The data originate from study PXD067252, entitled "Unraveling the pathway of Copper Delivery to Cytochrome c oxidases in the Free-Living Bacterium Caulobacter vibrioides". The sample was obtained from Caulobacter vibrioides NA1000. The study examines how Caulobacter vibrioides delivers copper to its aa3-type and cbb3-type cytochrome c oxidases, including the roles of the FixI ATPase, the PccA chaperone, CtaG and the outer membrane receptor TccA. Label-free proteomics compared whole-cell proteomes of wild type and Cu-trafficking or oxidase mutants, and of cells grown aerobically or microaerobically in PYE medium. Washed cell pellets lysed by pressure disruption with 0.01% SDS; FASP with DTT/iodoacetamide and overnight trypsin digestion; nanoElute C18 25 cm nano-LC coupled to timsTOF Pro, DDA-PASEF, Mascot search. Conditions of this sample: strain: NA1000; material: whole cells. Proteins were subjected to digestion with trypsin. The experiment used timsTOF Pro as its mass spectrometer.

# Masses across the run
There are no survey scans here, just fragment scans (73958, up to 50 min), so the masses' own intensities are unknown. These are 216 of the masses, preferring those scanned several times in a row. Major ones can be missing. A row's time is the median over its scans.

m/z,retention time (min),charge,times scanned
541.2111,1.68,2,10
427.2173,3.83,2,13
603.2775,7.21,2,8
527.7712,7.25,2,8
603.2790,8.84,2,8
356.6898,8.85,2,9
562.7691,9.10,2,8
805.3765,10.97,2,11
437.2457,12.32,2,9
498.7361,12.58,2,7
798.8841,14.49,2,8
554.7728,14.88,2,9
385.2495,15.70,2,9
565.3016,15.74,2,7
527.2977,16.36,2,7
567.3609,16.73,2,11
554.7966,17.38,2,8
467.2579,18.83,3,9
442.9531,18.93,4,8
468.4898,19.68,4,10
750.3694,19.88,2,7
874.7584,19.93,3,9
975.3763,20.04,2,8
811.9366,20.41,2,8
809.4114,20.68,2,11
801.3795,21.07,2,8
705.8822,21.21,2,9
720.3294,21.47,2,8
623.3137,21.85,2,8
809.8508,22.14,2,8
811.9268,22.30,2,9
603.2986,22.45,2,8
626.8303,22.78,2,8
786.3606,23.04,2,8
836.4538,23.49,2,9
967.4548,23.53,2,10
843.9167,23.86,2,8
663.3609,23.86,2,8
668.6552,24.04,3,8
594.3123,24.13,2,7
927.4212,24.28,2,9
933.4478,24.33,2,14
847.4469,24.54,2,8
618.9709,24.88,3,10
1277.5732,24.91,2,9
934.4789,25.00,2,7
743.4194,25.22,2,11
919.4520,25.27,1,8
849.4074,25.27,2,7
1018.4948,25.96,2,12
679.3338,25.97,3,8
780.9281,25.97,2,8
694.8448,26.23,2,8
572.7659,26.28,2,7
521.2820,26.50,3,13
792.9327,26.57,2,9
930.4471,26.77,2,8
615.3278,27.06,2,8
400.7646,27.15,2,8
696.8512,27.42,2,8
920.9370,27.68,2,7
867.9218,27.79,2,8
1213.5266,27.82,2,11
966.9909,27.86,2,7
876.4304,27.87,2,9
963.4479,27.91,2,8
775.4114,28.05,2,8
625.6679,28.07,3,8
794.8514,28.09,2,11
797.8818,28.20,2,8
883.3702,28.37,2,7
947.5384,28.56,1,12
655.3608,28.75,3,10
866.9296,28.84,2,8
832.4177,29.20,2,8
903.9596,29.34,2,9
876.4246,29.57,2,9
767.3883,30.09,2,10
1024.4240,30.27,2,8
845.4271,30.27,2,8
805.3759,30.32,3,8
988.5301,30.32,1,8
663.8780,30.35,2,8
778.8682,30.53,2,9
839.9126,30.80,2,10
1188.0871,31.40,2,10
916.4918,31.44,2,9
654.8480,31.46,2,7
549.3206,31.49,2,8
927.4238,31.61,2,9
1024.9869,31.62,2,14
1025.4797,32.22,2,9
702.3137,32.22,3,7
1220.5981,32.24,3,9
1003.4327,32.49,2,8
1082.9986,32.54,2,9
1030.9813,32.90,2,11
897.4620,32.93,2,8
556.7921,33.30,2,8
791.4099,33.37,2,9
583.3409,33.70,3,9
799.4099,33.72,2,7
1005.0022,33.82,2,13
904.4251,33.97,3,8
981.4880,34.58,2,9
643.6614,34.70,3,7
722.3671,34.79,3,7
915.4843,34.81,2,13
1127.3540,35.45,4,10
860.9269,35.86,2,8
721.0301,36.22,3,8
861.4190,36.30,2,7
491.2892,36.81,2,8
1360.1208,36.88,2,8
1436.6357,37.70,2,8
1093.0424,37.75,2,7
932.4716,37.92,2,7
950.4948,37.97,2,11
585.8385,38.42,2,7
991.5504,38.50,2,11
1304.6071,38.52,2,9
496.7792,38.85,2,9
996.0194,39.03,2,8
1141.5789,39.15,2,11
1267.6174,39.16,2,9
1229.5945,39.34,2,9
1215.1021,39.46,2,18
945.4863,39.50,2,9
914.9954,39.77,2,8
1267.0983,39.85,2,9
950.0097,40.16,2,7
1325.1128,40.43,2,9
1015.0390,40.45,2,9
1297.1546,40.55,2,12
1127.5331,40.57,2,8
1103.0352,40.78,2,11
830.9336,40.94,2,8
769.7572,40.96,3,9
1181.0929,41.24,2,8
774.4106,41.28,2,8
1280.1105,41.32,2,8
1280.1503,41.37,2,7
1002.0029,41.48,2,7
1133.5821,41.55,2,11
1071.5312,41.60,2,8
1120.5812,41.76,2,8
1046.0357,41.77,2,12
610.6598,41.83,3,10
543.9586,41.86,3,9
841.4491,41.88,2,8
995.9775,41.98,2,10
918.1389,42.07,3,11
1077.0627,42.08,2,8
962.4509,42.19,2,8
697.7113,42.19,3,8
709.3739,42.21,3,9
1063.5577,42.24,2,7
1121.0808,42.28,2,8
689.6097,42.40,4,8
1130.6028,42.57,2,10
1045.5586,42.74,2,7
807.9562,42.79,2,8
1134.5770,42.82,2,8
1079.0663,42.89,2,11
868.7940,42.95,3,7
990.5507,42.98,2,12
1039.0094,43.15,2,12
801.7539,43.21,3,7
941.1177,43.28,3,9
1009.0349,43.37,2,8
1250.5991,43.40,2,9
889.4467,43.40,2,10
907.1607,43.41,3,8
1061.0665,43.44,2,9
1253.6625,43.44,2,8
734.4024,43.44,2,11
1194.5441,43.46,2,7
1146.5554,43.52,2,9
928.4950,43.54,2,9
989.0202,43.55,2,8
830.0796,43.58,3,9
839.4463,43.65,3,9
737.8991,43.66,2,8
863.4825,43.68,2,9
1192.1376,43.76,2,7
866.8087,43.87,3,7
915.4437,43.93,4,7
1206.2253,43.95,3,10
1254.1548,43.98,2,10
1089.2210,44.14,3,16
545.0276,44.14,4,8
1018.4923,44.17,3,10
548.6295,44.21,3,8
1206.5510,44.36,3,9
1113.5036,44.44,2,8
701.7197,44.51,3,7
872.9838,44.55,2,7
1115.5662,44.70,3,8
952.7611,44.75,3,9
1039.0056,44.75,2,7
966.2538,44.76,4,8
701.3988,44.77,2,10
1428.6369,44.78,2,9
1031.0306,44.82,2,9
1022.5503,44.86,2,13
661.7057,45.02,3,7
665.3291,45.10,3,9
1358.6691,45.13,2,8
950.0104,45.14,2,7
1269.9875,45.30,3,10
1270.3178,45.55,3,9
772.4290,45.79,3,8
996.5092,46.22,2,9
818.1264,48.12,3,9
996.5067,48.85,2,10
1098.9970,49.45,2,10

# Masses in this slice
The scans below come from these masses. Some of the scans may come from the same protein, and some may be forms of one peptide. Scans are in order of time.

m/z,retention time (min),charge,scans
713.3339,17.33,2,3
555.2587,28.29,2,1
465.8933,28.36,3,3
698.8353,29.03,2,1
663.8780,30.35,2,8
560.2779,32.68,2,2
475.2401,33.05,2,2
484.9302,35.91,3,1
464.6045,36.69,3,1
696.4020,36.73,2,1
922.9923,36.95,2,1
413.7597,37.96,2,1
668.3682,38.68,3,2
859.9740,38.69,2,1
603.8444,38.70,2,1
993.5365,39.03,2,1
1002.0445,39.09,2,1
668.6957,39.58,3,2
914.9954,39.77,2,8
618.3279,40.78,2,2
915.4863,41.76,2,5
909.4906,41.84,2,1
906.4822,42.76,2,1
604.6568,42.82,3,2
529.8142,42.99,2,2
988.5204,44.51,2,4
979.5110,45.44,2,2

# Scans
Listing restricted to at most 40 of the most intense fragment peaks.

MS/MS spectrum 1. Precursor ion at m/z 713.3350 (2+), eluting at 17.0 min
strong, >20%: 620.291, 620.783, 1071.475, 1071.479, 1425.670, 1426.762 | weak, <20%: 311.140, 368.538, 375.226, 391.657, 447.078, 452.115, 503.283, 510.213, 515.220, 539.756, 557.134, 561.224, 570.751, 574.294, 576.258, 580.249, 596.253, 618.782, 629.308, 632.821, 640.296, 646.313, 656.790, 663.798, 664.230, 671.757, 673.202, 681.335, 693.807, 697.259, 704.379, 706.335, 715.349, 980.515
Leading candidate: VSPAPEHM[Oxidation]ADIDK - strong
Ions assigned:
375.23	y3+
1071.48	y9+
620.29	y11++
663.80	y12++
640.30	b12++
1425.67	p+

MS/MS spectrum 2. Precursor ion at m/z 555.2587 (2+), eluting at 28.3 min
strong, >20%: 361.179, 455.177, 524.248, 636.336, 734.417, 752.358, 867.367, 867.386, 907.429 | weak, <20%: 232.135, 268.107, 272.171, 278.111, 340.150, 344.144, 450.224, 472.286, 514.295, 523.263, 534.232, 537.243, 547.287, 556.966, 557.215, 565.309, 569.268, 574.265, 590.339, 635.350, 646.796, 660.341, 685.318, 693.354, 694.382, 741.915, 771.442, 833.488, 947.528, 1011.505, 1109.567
Leading candidate: ELDDLYQ[Deamidated]GR - very strong
Ions assigned:
361.18	y3+
524.25	y4+
752.36	y6+
867.39	y7+
340.15	b3-H2O+
455.18	b4-H2O+
344.14	internal LDD

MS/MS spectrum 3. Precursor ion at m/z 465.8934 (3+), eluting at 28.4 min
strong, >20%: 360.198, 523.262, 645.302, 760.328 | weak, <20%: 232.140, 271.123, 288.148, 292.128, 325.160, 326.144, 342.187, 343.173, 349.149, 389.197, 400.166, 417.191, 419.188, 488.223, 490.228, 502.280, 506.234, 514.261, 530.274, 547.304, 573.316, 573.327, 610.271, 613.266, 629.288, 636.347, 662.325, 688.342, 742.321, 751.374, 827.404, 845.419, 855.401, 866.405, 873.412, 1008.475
Leading candidate: MRELDDLYQGR - very strong
Ions assigned:
232.14	y2+
360.20	y3+
523.26	y4+
636.35	y5+
751.37	y6+
866.41	y7+
288.15	b2+
417.19	b3+
530.27	b4+
645.30	b5+
760.33	b6+
873.41	b7+
342.19	y3-H2O+
343.17	y3-NH3+
506.23	y4-NH3+
271.12	b2-NH3+
400.17	b3-NH3+
742.32	b6-H2O+
855.40	b7-H2O+
389.20	a3+
502.28	a4+
845.42	a7+
292.13	internal YQ
349.15	internal YQG
514.26	internal RELD

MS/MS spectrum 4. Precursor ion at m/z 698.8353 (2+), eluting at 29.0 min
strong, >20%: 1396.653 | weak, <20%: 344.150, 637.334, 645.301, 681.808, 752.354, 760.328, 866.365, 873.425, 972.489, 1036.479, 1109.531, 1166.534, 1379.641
Compared with scan 3, this peptide measures about 1.00 Da heavier. Recurring here: scan 3's b5+, b6+ and b7+. Moved by the same mass: that scan's y5+ to 637.33, y6+ to 752.35.
Leading candidate: MRELDDLYQ[Deamidated]GR - strong
Ions assigned:
637.33	y5+
752.35	y6+
1109.53	y9+
645.30	b5+
760.33	b6+
873.43	b7+
1036.48	b8+
344.15	y3-NH3+
1396.65	p+

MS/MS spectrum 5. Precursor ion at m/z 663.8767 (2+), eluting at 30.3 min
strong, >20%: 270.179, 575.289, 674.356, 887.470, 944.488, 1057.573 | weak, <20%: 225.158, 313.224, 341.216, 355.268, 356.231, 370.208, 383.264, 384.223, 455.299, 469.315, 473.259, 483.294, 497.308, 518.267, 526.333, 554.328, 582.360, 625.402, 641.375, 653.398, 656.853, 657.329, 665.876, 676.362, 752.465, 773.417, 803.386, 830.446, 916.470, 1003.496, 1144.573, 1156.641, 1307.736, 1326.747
Leading candidate: VAVLGGGVVGSNAAR - very strong
Ions assigned:
518.27	y5+
575.29	y6+
674.36	y7+
773.42	y8+
830.45	y9+
887.47	y10+
944.49	y11+
1057.57	y12+
1156.64	y13+
270.18	b3+
383.26	b4+
497.31	b6+
554.33	b7+
653.40	b8+
752.47	b9+
657.33	y7-NH3+
355.27	a4+
469.32	a6+
526.33	a7+
625.40	a8+
1326.75	p+
341.22	internal AVLG

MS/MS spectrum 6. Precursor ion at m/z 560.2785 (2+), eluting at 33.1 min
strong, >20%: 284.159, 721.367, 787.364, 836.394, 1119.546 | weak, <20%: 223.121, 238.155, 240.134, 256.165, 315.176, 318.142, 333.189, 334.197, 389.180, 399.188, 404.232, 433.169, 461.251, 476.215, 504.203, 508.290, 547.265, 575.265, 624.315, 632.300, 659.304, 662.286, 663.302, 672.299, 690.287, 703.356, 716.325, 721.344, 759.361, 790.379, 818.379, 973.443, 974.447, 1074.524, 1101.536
Leading candidate: T[Dehydrated]SIDPYGAWK - weak or TS[Dehydrated]IDPYGAWK - very weak
Positional isomers that this scan does not fully resolve.
Ions assigned under the best match:
333.19	y2+
404.23	y3+
461.25	y4+
624.32	y5+
721.37	y6+
836.39	y7+
284.16	b3+
399.19	b4+
659.30	b6+
716.33	b7+
787.36	b8+
973.44	b9+
818.38	y7-H2O+
256.17	a3+
1119.55	p+
318.14	internal PYG
389.18	internal PYGA
433.17	internal DPYG
575.27	internal PYGAW

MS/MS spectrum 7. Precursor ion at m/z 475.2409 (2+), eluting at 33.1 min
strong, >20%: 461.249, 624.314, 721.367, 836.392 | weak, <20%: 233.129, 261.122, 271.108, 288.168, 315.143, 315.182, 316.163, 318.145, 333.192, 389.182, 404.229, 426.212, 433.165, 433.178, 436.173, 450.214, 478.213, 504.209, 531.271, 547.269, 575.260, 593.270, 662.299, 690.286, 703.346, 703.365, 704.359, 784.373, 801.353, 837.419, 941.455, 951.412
Leading candidate: IDPYGAWK - very strong
Ions assigned:
333.19	y2+
404.23	y3+
461.25	y4+
624.31	y5+
721.37	y6+
836.39	y7+
315.18	y2-H2O+
316.16	y2-NH3+
233.13	internal PY-CO
261.12	internal PY
315.14	internal GAW
318.15	internal PYG
389.18	internal PYGA
575.26	internal PYGAW

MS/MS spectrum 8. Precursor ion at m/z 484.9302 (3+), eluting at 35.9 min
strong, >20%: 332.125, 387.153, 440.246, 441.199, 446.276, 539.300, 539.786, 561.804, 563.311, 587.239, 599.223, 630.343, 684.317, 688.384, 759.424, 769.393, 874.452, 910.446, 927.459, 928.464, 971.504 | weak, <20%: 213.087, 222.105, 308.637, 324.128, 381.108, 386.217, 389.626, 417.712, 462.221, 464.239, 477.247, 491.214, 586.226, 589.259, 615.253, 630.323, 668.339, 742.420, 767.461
Leading candidate: VEAILGTTEHNIR - moderate
Ions assigned:
539.30	y4+
668.34	y5+
769.39	y6+
927.46	y8+
464.24	y8++
910.45	y8-NH3+
928.46	y8+ 13C

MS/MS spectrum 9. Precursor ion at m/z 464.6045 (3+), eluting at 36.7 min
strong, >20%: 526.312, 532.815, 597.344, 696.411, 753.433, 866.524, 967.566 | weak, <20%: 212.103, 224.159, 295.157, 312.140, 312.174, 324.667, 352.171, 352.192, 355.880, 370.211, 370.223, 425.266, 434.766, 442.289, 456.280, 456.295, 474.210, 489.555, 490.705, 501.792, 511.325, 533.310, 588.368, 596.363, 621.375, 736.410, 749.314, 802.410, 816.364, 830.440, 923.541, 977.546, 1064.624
Leading candidate: VDLPTIGVATIHR - very strong
Ions assigned:
312.17	y2+
425.27	y3+
526.31	y4+
597.34	y5+
696.41	y6+
753.43	y7+
866.52	y8+
967.57	y9+
1064.62	y10+
532.82	y10++
736.41	y7-NH3+

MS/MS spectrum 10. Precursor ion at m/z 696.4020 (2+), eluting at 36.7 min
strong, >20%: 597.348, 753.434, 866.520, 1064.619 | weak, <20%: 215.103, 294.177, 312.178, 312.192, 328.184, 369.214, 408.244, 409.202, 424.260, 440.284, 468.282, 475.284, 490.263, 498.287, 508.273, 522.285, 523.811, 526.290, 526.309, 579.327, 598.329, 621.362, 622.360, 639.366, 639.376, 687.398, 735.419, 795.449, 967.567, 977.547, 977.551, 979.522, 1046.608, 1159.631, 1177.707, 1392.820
The same neutral mass as scan 9, at another charge and at about the same time. Recurring here: that scan's y2+, y4+, y5+, y7+, y8+, y9+ and y10+.
Leading candidate: VDLPTIGVATIHR - very strong
Ions assigned:
312.18	y2+
526.31	y4+
597.35	y5+
753.43	y7+
866.52	y8+
967.57	y9+
1064.62	y10+
1177.71	y11+
215.10	b2+
328.18	b3+
526.29	b5+
639.38	b6+
735.42	y7-H2O+
475.28	y9-H2O++
1046.61	y10-H2O+
523.81	y10-H2O++
508.27	b5-H2O+
621.36	b6-H2O+
687.40	p-H2O++
312.19	internal LPT
369.21	internal PTIG
468.28	internal PTIGV

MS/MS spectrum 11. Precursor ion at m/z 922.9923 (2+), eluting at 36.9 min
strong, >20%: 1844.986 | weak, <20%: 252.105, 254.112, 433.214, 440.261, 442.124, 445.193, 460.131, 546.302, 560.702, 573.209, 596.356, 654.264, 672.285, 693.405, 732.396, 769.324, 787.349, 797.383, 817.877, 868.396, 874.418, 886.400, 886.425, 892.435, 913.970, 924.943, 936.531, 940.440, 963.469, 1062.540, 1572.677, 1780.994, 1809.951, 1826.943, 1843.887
Leading candidate: HNGGM[Oxidation]GLLLSGVPGVPPAR - strong
Ions assigned:
440.26	y4+
596.36	y6+
693.41	y7+
936.53	y10+
252.11	b2+
892.44	b9-NH3+
1844.99	p+

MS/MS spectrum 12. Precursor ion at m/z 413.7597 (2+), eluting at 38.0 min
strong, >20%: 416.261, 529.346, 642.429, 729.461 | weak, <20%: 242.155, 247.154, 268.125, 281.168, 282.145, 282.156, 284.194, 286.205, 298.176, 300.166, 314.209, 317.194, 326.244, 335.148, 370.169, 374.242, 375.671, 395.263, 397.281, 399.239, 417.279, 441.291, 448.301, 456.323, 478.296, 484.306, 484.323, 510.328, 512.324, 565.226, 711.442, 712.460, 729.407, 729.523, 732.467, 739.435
Leading candidate: PSLIVAAR - very strong
Ions assigned:
317.19	y3+
416.26	y4+
529.35	y5+
642.43	y6+
729.46	y7+
298.18	b3+
510.33	b5+
300.17	y3-NH3+
399.24	y4-NH3+
284.19	internal IVA
314.21	internal SLI
326.24	internal LIV
397.28	internal LIVA

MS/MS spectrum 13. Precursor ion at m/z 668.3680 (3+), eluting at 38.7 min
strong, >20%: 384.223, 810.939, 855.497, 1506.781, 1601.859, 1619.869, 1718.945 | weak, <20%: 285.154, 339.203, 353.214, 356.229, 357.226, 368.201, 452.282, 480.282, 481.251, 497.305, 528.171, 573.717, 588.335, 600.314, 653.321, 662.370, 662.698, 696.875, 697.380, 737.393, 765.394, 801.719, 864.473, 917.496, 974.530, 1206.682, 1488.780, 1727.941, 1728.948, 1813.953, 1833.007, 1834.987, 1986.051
Leading candidate: GLNVLNGELTHPAVAEALGK - strong
Ions assigned:
588.34	y6+
855.50	y9+
1206.68	y12+
696.88	y14++
1506.78	y15+
1619.87	y16+
1718.95	y17+
1833.01	y18+
285.15	b3+
384.22	b4+
497.31	b5+
974.53	y10-H2O+
1488.78	y15-H2O+
1601.86	y16-H2O+
480.28	b5-NH3+
356.23	a4+
662.37	p-H2O+++
662.70	p-NH3+++
339.20	internal PAVA

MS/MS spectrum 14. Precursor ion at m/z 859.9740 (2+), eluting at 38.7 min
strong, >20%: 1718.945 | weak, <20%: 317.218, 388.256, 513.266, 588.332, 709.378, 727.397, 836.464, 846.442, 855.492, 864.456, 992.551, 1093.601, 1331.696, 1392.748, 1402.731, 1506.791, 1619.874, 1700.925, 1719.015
Relative to scan 13, this peptide measures about 284.15 Da lighter. Shared peaks include scan 13's y6+, y9+, y15+ and y16+.
Leading candidate: VLNGELTHPAVAEALGK - very strong
Ions assigned:
317.22	y3+
388.26	y4+
588.33	y6+
855.49	y9+
992.55	y10+
1093.60	y11+
1392.75	y14+
1506.79	y15+
1619.87	y16+
513.27	b5+
727.40	b7+
864.46	b8+
1331.70	b13+
1402.73	b14+
846.44	b8-H2O+
836.46	a8+
1718.95	p+

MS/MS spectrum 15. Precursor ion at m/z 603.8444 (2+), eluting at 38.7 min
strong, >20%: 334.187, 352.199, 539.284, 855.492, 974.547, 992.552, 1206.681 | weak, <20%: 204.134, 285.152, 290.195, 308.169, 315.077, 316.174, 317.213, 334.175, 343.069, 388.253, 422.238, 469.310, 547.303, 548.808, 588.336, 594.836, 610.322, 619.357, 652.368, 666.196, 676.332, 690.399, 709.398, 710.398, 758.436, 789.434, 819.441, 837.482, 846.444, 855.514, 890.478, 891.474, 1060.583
Relative to scan 14, the neutral mass is about 512.26 Da lighter. The peaks in common include that scan's y3+, y4+, y6+, y9+ and y10+. Shifted by that mass: that scan's b8+ to 352.20 (b3+ here), b13+ to 819.44 (b8+ here), b14+ to 890.48 (b9+ here).
Leading candidate: LTHPAVAEALGK - very strong
Ions assigned:
204.13	y2+
317.21	y3+
388.25	y4+
588.34	y6+
758.44	y8+
855.49	y9+
992.55	y10+
547.30	y11++
352.20	b3+
619.36	b6+
690.40	b7+
819.44	b8+
890.48	b9+
1060.58	b11+
837.48	y9-H2O+
974.55	y10-H2O+
334.19	b3-H2O+
594.84	p-H2O++
1206.68	p+
539.28	internal PAVAEA
891.47	b9+ 13C

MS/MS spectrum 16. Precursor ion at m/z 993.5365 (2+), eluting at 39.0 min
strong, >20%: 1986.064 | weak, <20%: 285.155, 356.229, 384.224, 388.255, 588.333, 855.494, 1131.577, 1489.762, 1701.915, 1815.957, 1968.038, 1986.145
Leading candidate: GLNVLN[Ammonia-loss]GELTHPAVAEALGK - very weak
Ions assigned:
388.26	y4+
588.33	y6+
855.49	y9+
1489.76	y15+
1701.92	y17+
1815.96	y18+
285.16	b3+
384.22	b4+
1131.58	b11+
356.23	a4+
1986.06	p+

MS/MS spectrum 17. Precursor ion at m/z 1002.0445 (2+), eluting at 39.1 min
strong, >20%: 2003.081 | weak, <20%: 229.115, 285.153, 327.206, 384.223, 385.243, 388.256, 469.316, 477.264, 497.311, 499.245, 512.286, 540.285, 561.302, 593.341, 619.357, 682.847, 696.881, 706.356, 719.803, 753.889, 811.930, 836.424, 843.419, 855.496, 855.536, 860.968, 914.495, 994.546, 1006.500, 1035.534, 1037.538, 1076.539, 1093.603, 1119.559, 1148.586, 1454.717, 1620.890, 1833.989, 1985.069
The same neutral mass as scan 13, at another charge and at about the same time. The peaks in common include that scan's b3+, b4+, b5+, y9+ and y14++.
Leading candidate: GLNVLNGELTHPAVAEALGK - strong
Ions assigned:
388.26	y4+
855.50	y9+
1093.60	y11+
696.88	y14++
753.89	y15++
285.15	b3+
384.22	b4+
497.31	b5+
1148.59	b11+
593.34	b6-H2O+
469.32	a5+
2003.08	p+

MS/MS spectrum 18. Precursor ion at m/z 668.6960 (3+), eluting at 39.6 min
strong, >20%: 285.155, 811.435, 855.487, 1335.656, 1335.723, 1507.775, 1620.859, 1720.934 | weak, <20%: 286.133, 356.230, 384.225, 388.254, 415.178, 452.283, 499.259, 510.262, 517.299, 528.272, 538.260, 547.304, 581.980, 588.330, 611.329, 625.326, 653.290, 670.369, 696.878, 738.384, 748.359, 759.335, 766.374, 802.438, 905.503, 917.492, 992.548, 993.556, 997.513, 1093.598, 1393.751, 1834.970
Relative to scan 13, the neutral mass is about 0.98 Da heavier. The peaks in common include scan 13's b3+, b4+, y6+, y9+ and y14++. Shifted by that mass: that scan's y15+ to 1507.78, y16+ to 1620.86.
Leading candidate: GLNVLN[Deamidated]GELTHPAVAEALGK - very strong
Ions assigned:
388.25	y4+
517.30	y5+
588.33	y6+
855.49	y9+
992.55	y10+
1093.60	y11+
547.30	y11++
1335.72	y13+
696.88	y14++
1507.78	y15+
1620.86	y16+
917.49	y18++
285.16	b3+
384.23	b4+
670.37	y7-NH3+
356.23	a4+

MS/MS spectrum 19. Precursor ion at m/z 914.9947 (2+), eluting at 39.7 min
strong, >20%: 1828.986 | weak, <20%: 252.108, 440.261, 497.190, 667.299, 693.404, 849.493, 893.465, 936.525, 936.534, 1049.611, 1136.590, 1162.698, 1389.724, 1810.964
Compared with scan 11, the neutral mass is about 16.00 Da lighter. Recurring here: scan 11's b2+, y4+, y7+ and y10+.
Leading candidate: HNGGMGLLLSGVPGVPPAR - strong
Ions assigned:
440.26	y4+
693.40	y7+
849.49	y9+
936.53	y10+
1049.61	y11+
1162.70	y12+
252.11	b2+
497.19	b5+
667.30	b7+
893.47	b9+
1136.59	b12+
1389.72	b15+
1828.99	p+

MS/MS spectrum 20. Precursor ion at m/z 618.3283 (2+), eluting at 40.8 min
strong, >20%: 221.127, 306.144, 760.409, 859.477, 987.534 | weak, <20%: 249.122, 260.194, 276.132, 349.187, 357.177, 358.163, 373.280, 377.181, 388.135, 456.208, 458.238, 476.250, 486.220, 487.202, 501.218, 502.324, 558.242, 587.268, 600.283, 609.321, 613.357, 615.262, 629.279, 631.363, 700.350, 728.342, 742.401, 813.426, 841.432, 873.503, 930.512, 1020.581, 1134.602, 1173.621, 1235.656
Leading candidate: TFGAVEEEILK - very strong
Ions assigned:
260.19	y2+
373.28	y3+
502.32	y4+
631.36	y5+
760.41	y6+
859.48	y7+
930.51	y8+
987.53	y9+
1134.60	y10+
249.12	b2+
306.14	b3+
377.18	b4+
476.25	b5+
613.36	y5-H2O+
742.40	y6-H2O+
458.24	b5-H2O+
221.13	a2+
349.19	a4+
609.32	p-H2O++
1235.66	p+
276.13	internal FGA
357.18	internal GAVE
388.14	internal EEE
487.20	internal VEEE
501.22	internal EEEI

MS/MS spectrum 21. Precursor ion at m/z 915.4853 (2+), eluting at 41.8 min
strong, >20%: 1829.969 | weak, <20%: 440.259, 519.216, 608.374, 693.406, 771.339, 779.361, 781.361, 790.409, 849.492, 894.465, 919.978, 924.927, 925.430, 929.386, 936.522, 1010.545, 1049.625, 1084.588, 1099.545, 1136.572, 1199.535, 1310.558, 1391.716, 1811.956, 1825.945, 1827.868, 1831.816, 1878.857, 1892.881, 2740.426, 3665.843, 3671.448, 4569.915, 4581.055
Relative to scan 19, the neutral mass is about 0.98 Da heavier. The peaks in common include that scan's y4+, y7+, y9+, y10+ and y11+. Moved by the same mass: scan 19's b9+ to 894.47.
Leading candidate: HN[Deamidated]GGMGLLLSGVPGVPPAR - moderate
Ions assigned:
440.26	y4+
693.41	y7+
849.49	y9+
936.52	y10+
1049.63	y11+
781.36	b8+
894.47	b9+
1829.97	p+

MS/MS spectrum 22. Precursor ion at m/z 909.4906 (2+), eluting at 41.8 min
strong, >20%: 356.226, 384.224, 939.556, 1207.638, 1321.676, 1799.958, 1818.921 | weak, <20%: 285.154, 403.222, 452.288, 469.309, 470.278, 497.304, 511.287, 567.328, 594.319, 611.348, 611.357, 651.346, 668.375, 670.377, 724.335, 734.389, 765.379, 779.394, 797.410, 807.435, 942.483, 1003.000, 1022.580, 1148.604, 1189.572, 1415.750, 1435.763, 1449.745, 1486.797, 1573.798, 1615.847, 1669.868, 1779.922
Against scan 17, the neutral mass is about 185.11 Da lighter. Recurring here: scan 17's b3+, b4+, b5+ and b11+. Moved by the same mass: that scan's y9+ to 670.38 (y7+ here).
Leading candidate: GLNVLNGELTHPAVAEAL - very strong
Ions assigned:
403.22	y4+
670.38	y7+
807.44	y8+
511.29	y10++
1207.64	y12+
1321.68	y13+
285.15	b3+
384.22	b4+
497.30	b5+
611.35	b6+
668.38	b7+
797.41	b8+
1148.60	b11+
1415.75	b14+
1486.80	b15+
1615.85	b16+
594.32	b6-NH3+
651.35	b7-NH3+
779.39	b8-H2O+
1669.87	b17-NH3+
356.23	a4+
469.31	a5+

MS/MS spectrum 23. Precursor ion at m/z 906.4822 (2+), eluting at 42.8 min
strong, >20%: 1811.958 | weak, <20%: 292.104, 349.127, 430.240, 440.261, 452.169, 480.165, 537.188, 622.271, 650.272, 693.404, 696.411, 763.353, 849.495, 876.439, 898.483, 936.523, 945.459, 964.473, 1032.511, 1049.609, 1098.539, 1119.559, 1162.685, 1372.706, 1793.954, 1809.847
Relative to scan 19, the neutral mass is about 17.02 Da lighter. Shared peaks include that scan's y4+, y7+, y9+, y10+, y11+ and y12+. Shifted by that mass: scan 19's b5+ to 480.17, b7+ to 650.27, b9+ to 876.44, b12+ to 1119.56, b15+ to 1372.71.
Leading candidate: HN[Ammonia-loss]GGMGLLLSGVPGVPPAR - moderate
Ions assigned:
440.26	y4+
693.40	y7+
849.50	y9+
936.52	y10+
1049.61	y11+
1162.69	y12+
292.10	b3+
349.13	b4+
480.17	b5+
537.19	b6+
650.27	b7+
763.35	b8+
876.44	b9+
1119.56	b12+
1372.71	b15+
945.46	b10-H2O+
452.17	a5+
1811.96	p+

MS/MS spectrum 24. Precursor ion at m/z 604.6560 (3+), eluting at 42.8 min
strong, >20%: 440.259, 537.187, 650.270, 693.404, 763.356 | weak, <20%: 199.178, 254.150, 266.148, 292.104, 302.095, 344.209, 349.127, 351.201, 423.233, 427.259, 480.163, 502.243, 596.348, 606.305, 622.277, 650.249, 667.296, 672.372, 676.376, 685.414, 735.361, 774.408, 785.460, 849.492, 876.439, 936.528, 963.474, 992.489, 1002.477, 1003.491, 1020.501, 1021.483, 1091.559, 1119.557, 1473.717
Compared with scan 19, the neutral mass is about 17.03 Da lighter. Recurring here: scan 19's y4+, y7+, y9+ and y10+. Moved by the same mass: scan 19's b5+ to 480.16, b7+ to 650.27, b9+ to 876.44, b12+ to 1119.56.
Leading candidate: HN[Ammonia-loss]GGMGLLLSGVPGVPPAR - moderate
Ions assigned:
440.26	y4+
596.35	y6+
693.40	y7+
849.49	y9+
936.53	y10+
292.10	b3+
349.13	b4+
480.16	b5+
537.19	b6+
650.27	b7+
763.36	b8+
876.44	b9+
963.47	b10+
1020.50	b11+
1119.56	b12+
423.23	y4-NH3+
676.38	y7-NH3+
1002.48	b11-H2O+
502.24	b11-NH3++
622.28	a7+
735.36	a8+
1091.56	a12+
254.15	internal GVP
266.15	internal PPA
351.20	internal PGVP

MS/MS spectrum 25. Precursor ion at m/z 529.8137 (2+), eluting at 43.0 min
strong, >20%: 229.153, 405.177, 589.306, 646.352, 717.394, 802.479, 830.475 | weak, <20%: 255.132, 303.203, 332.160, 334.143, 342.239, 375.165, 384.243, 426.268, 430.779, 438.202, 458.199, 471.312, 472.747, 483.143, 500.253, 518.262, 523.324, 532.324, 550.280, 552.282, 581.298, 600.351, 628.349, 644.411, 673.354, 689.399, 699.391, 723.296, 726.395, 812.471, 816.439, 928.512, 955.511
Leading candidate: no reliable match

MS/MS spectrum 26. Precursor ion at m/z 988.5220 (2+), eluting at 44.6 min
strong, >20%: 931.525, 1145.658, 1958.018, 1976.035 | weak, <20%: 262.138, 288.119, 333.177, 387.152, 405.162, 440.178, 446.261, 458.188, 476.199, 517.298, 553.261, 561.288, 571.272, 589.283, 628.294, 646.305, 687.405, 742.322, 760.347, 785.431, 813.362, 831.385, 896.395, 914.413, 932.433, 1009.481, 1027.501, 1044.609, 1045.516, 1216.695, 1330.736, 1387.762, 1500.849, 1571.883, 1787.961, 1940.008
Leading candidate: TSSEALGNATLPFGLALADK - very strong
Ions assigned:
262.14	y2+
333.18	y3+
446.26	y4+
517.30	y5+
687.41	y7+
931.53	y9+
1044.61	y10+
1145.66	y11+
1216.70	y12+
1330.74	y13+
1387.76	y14+
1500.85	y15+
1571.88	y16+
1787.96	y18+
405.16	b4+
476.20	b5+
589.28	b6+
646.31	b7+
760.35	b8+
831.39	b9+
932.43	b10+
1045.52	b11+
387.15	b4-H2O+
458.19	b5-H2O+
571.27	b6-H2O+
628.29	b7-H2O+
1027.50	b11-H2O+
561.29	a6+
1976.04	p+
288.12	internal SEA

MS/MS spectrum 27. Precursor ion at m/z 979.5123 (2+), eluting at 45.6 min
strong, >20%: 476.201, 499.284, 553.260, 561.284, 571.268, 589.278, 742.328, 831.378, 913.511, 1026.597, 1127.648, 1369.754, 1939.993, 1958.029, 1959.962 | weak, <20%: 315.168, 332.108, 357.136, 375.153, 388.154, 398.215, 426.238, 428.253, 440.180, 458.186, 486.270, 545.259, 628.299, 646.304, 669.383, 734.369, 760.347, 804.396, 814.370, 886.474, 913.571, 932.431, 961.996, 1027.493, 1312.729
Relative to scan 26, the neutral mass is about 18.02 Da lighter. Shared peaks include that scan's b5+, b6+, b7+, b8+, b9+ and b10+. Moved by the same mass: that scan's y5+ to 499.28, y7+ to 669.38, y9+ to 913.51, y10+ to 1026.60, y11+ to 1127.65.
Leading candidate: TSSEALGNATLPFGLALAD[Dehydrated]K - strong
Ions assigned:
315.17	y3+
428.25	y4+
499.28	y5+
669.38	y7+
913.51	y9+
1026.60	y10+
1127.65	y11+
1312.73	y13+
1369.75	y14+
476.20	b5+
589.28	b6+
646.30	b7+
760.35	b8+
831.38	b9+
932.43	b10+
458.19	b5-H2O+
571.27	b6-H2O+
628.30	b7-H2O+
742.33	b8-H2O+
814.37	b9-NH3+
1027.49	b11-H2O+
561.28	a6+
1958.03	p+
375.15	internal SSEA
486.27	internal PFGLA

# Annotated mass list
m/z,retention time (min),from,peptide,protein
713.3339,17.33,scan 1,VSPAPEHM[Oxidation]ADIDK,lpxI
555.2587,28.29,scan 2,ELDDLYQ[Deamidated]GR,Alanine dehydrogenase (A0A0H3CC84)
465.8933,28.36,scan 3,MRELDDLYQGR,Alanine dehydrogenase (A0A0H3CC84)
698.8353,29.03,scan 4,MRELDDLYQ[Deamidated]GR,Alanine dehydrogenase (A0A0H3CC84)
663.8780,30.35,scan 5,VAVLGGGVVGSNAAR,Alanine dehydrogenase (A0A0H3CC84)
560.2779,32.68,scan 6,T[Dehydrated]SIDPYGAWK (site uncertain),Alanine dehydrogenase (A0A0H3CC84)
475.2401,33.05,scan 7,IDPYGAWK,Alanine dehydrogenase (A0A0H3CC84)
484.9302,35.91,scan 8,VEAILGTTEHNIR (uncertain),"ompW, if the peptide is right"
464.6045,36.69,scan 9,VDLPTIGVATIHR,lpxI
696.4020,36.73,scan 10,VDLPTIGVATIHR,lpxI
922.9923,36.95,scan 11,HNGGM[Oxidation]GLLLSGVPGVPPAR,Alanine dehydrogenase (A0A0H3CC84)
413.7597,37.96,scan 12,PSLIVAAR,lpxI
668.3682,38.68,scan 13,GLNVLNGELTHPAVAEALGK,Alanine dehydrogenase (A0A0H3CC84)
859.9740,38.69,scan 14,VLNGELTHPAVAEALGK,Alanine dehydrogenase (A0A0H3CC84)
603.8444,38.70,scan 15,LTHPAVAEALGK,Alanine dehydrogenase (A0A0H3CC84)
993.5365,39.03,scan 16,GLNVLN[Ammonia-loss]GELTHPAVAEALGK (only a guess),"Alanine dehydrogenase (A0A0H3CC84), if the peptide is right"
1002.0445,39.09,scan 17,GLNVLNGELTHPAVAEALGK,Alanine dehydrogenase (A0A0H3CC84)
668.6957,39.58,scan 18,GLNVLN[Deamidated]GELTHPAVAEALGK,Alanine dehydrogenase (A0A0H3CC84)
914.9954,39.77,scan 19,HNGGMGLLLSGVPGVPPAR,Alanine dehydrogenase (A0A0H3CC84)
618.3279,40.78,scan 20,TFGAVEEEILK,Alanine dehydrogenase (A0A0H3CC84)
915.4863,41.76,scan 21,HN[Deamidated]GGMGLLLSGVPGVPPAR (uncertain),"Alanine dehydrogenase (A0A0H3CC84), if the peptide is right"
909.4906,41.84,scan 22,GLNVLNGELTHPAVAEAL,Alanine dehydrogenase (A0A0H3CC84)
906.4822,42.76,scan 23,HN[Ammonia-loss]GGMGLLLSGVPGVPPAR (uncertain),"Alanine dehydrogenase (A0A0H3CC84), if the peptide is right"
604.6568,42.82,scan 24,HN[Ammonia-loss]GGMGLLLSGVPGVPPAR (uncertain),"Alanine dehydrogenase (A0A0H3CC84), if the peptide is right"
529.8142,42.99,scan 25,unlabelled,-
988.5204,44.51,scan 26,TSSEALGNATLPFGLALADK,Alanine dehydrogenase (A0A0H3CC84)
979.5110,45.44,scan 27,TSSEALGNATLPFGLALAD[Dehydrated]K,Alanine dehydrogenase (A0A0H3CC84)

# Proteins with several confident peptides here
- Scans 1, 9, 10 and 12: 3 peptides of UDP-2,3-diacylglucosamine pyrophosphatase LpxI (lpxI, Q9A716). These scans cover residues 94-101, 142-154 and 224-236 of its 280 residues.
- Scans 2, 3, 4, 5, 6, 7, 11, 13, 14, 15, 17, 18, 19, 20, 22, 26 and 27: 12 peptides of Alanine dehydrogenase (CCNA_03689, A0A0H3CC84). These scans cover residues 152-185, 204-214, 221-231, 308-327 and 341-370 of its 370 residues. Scans 16, 21, 23 and 24 may belong here too.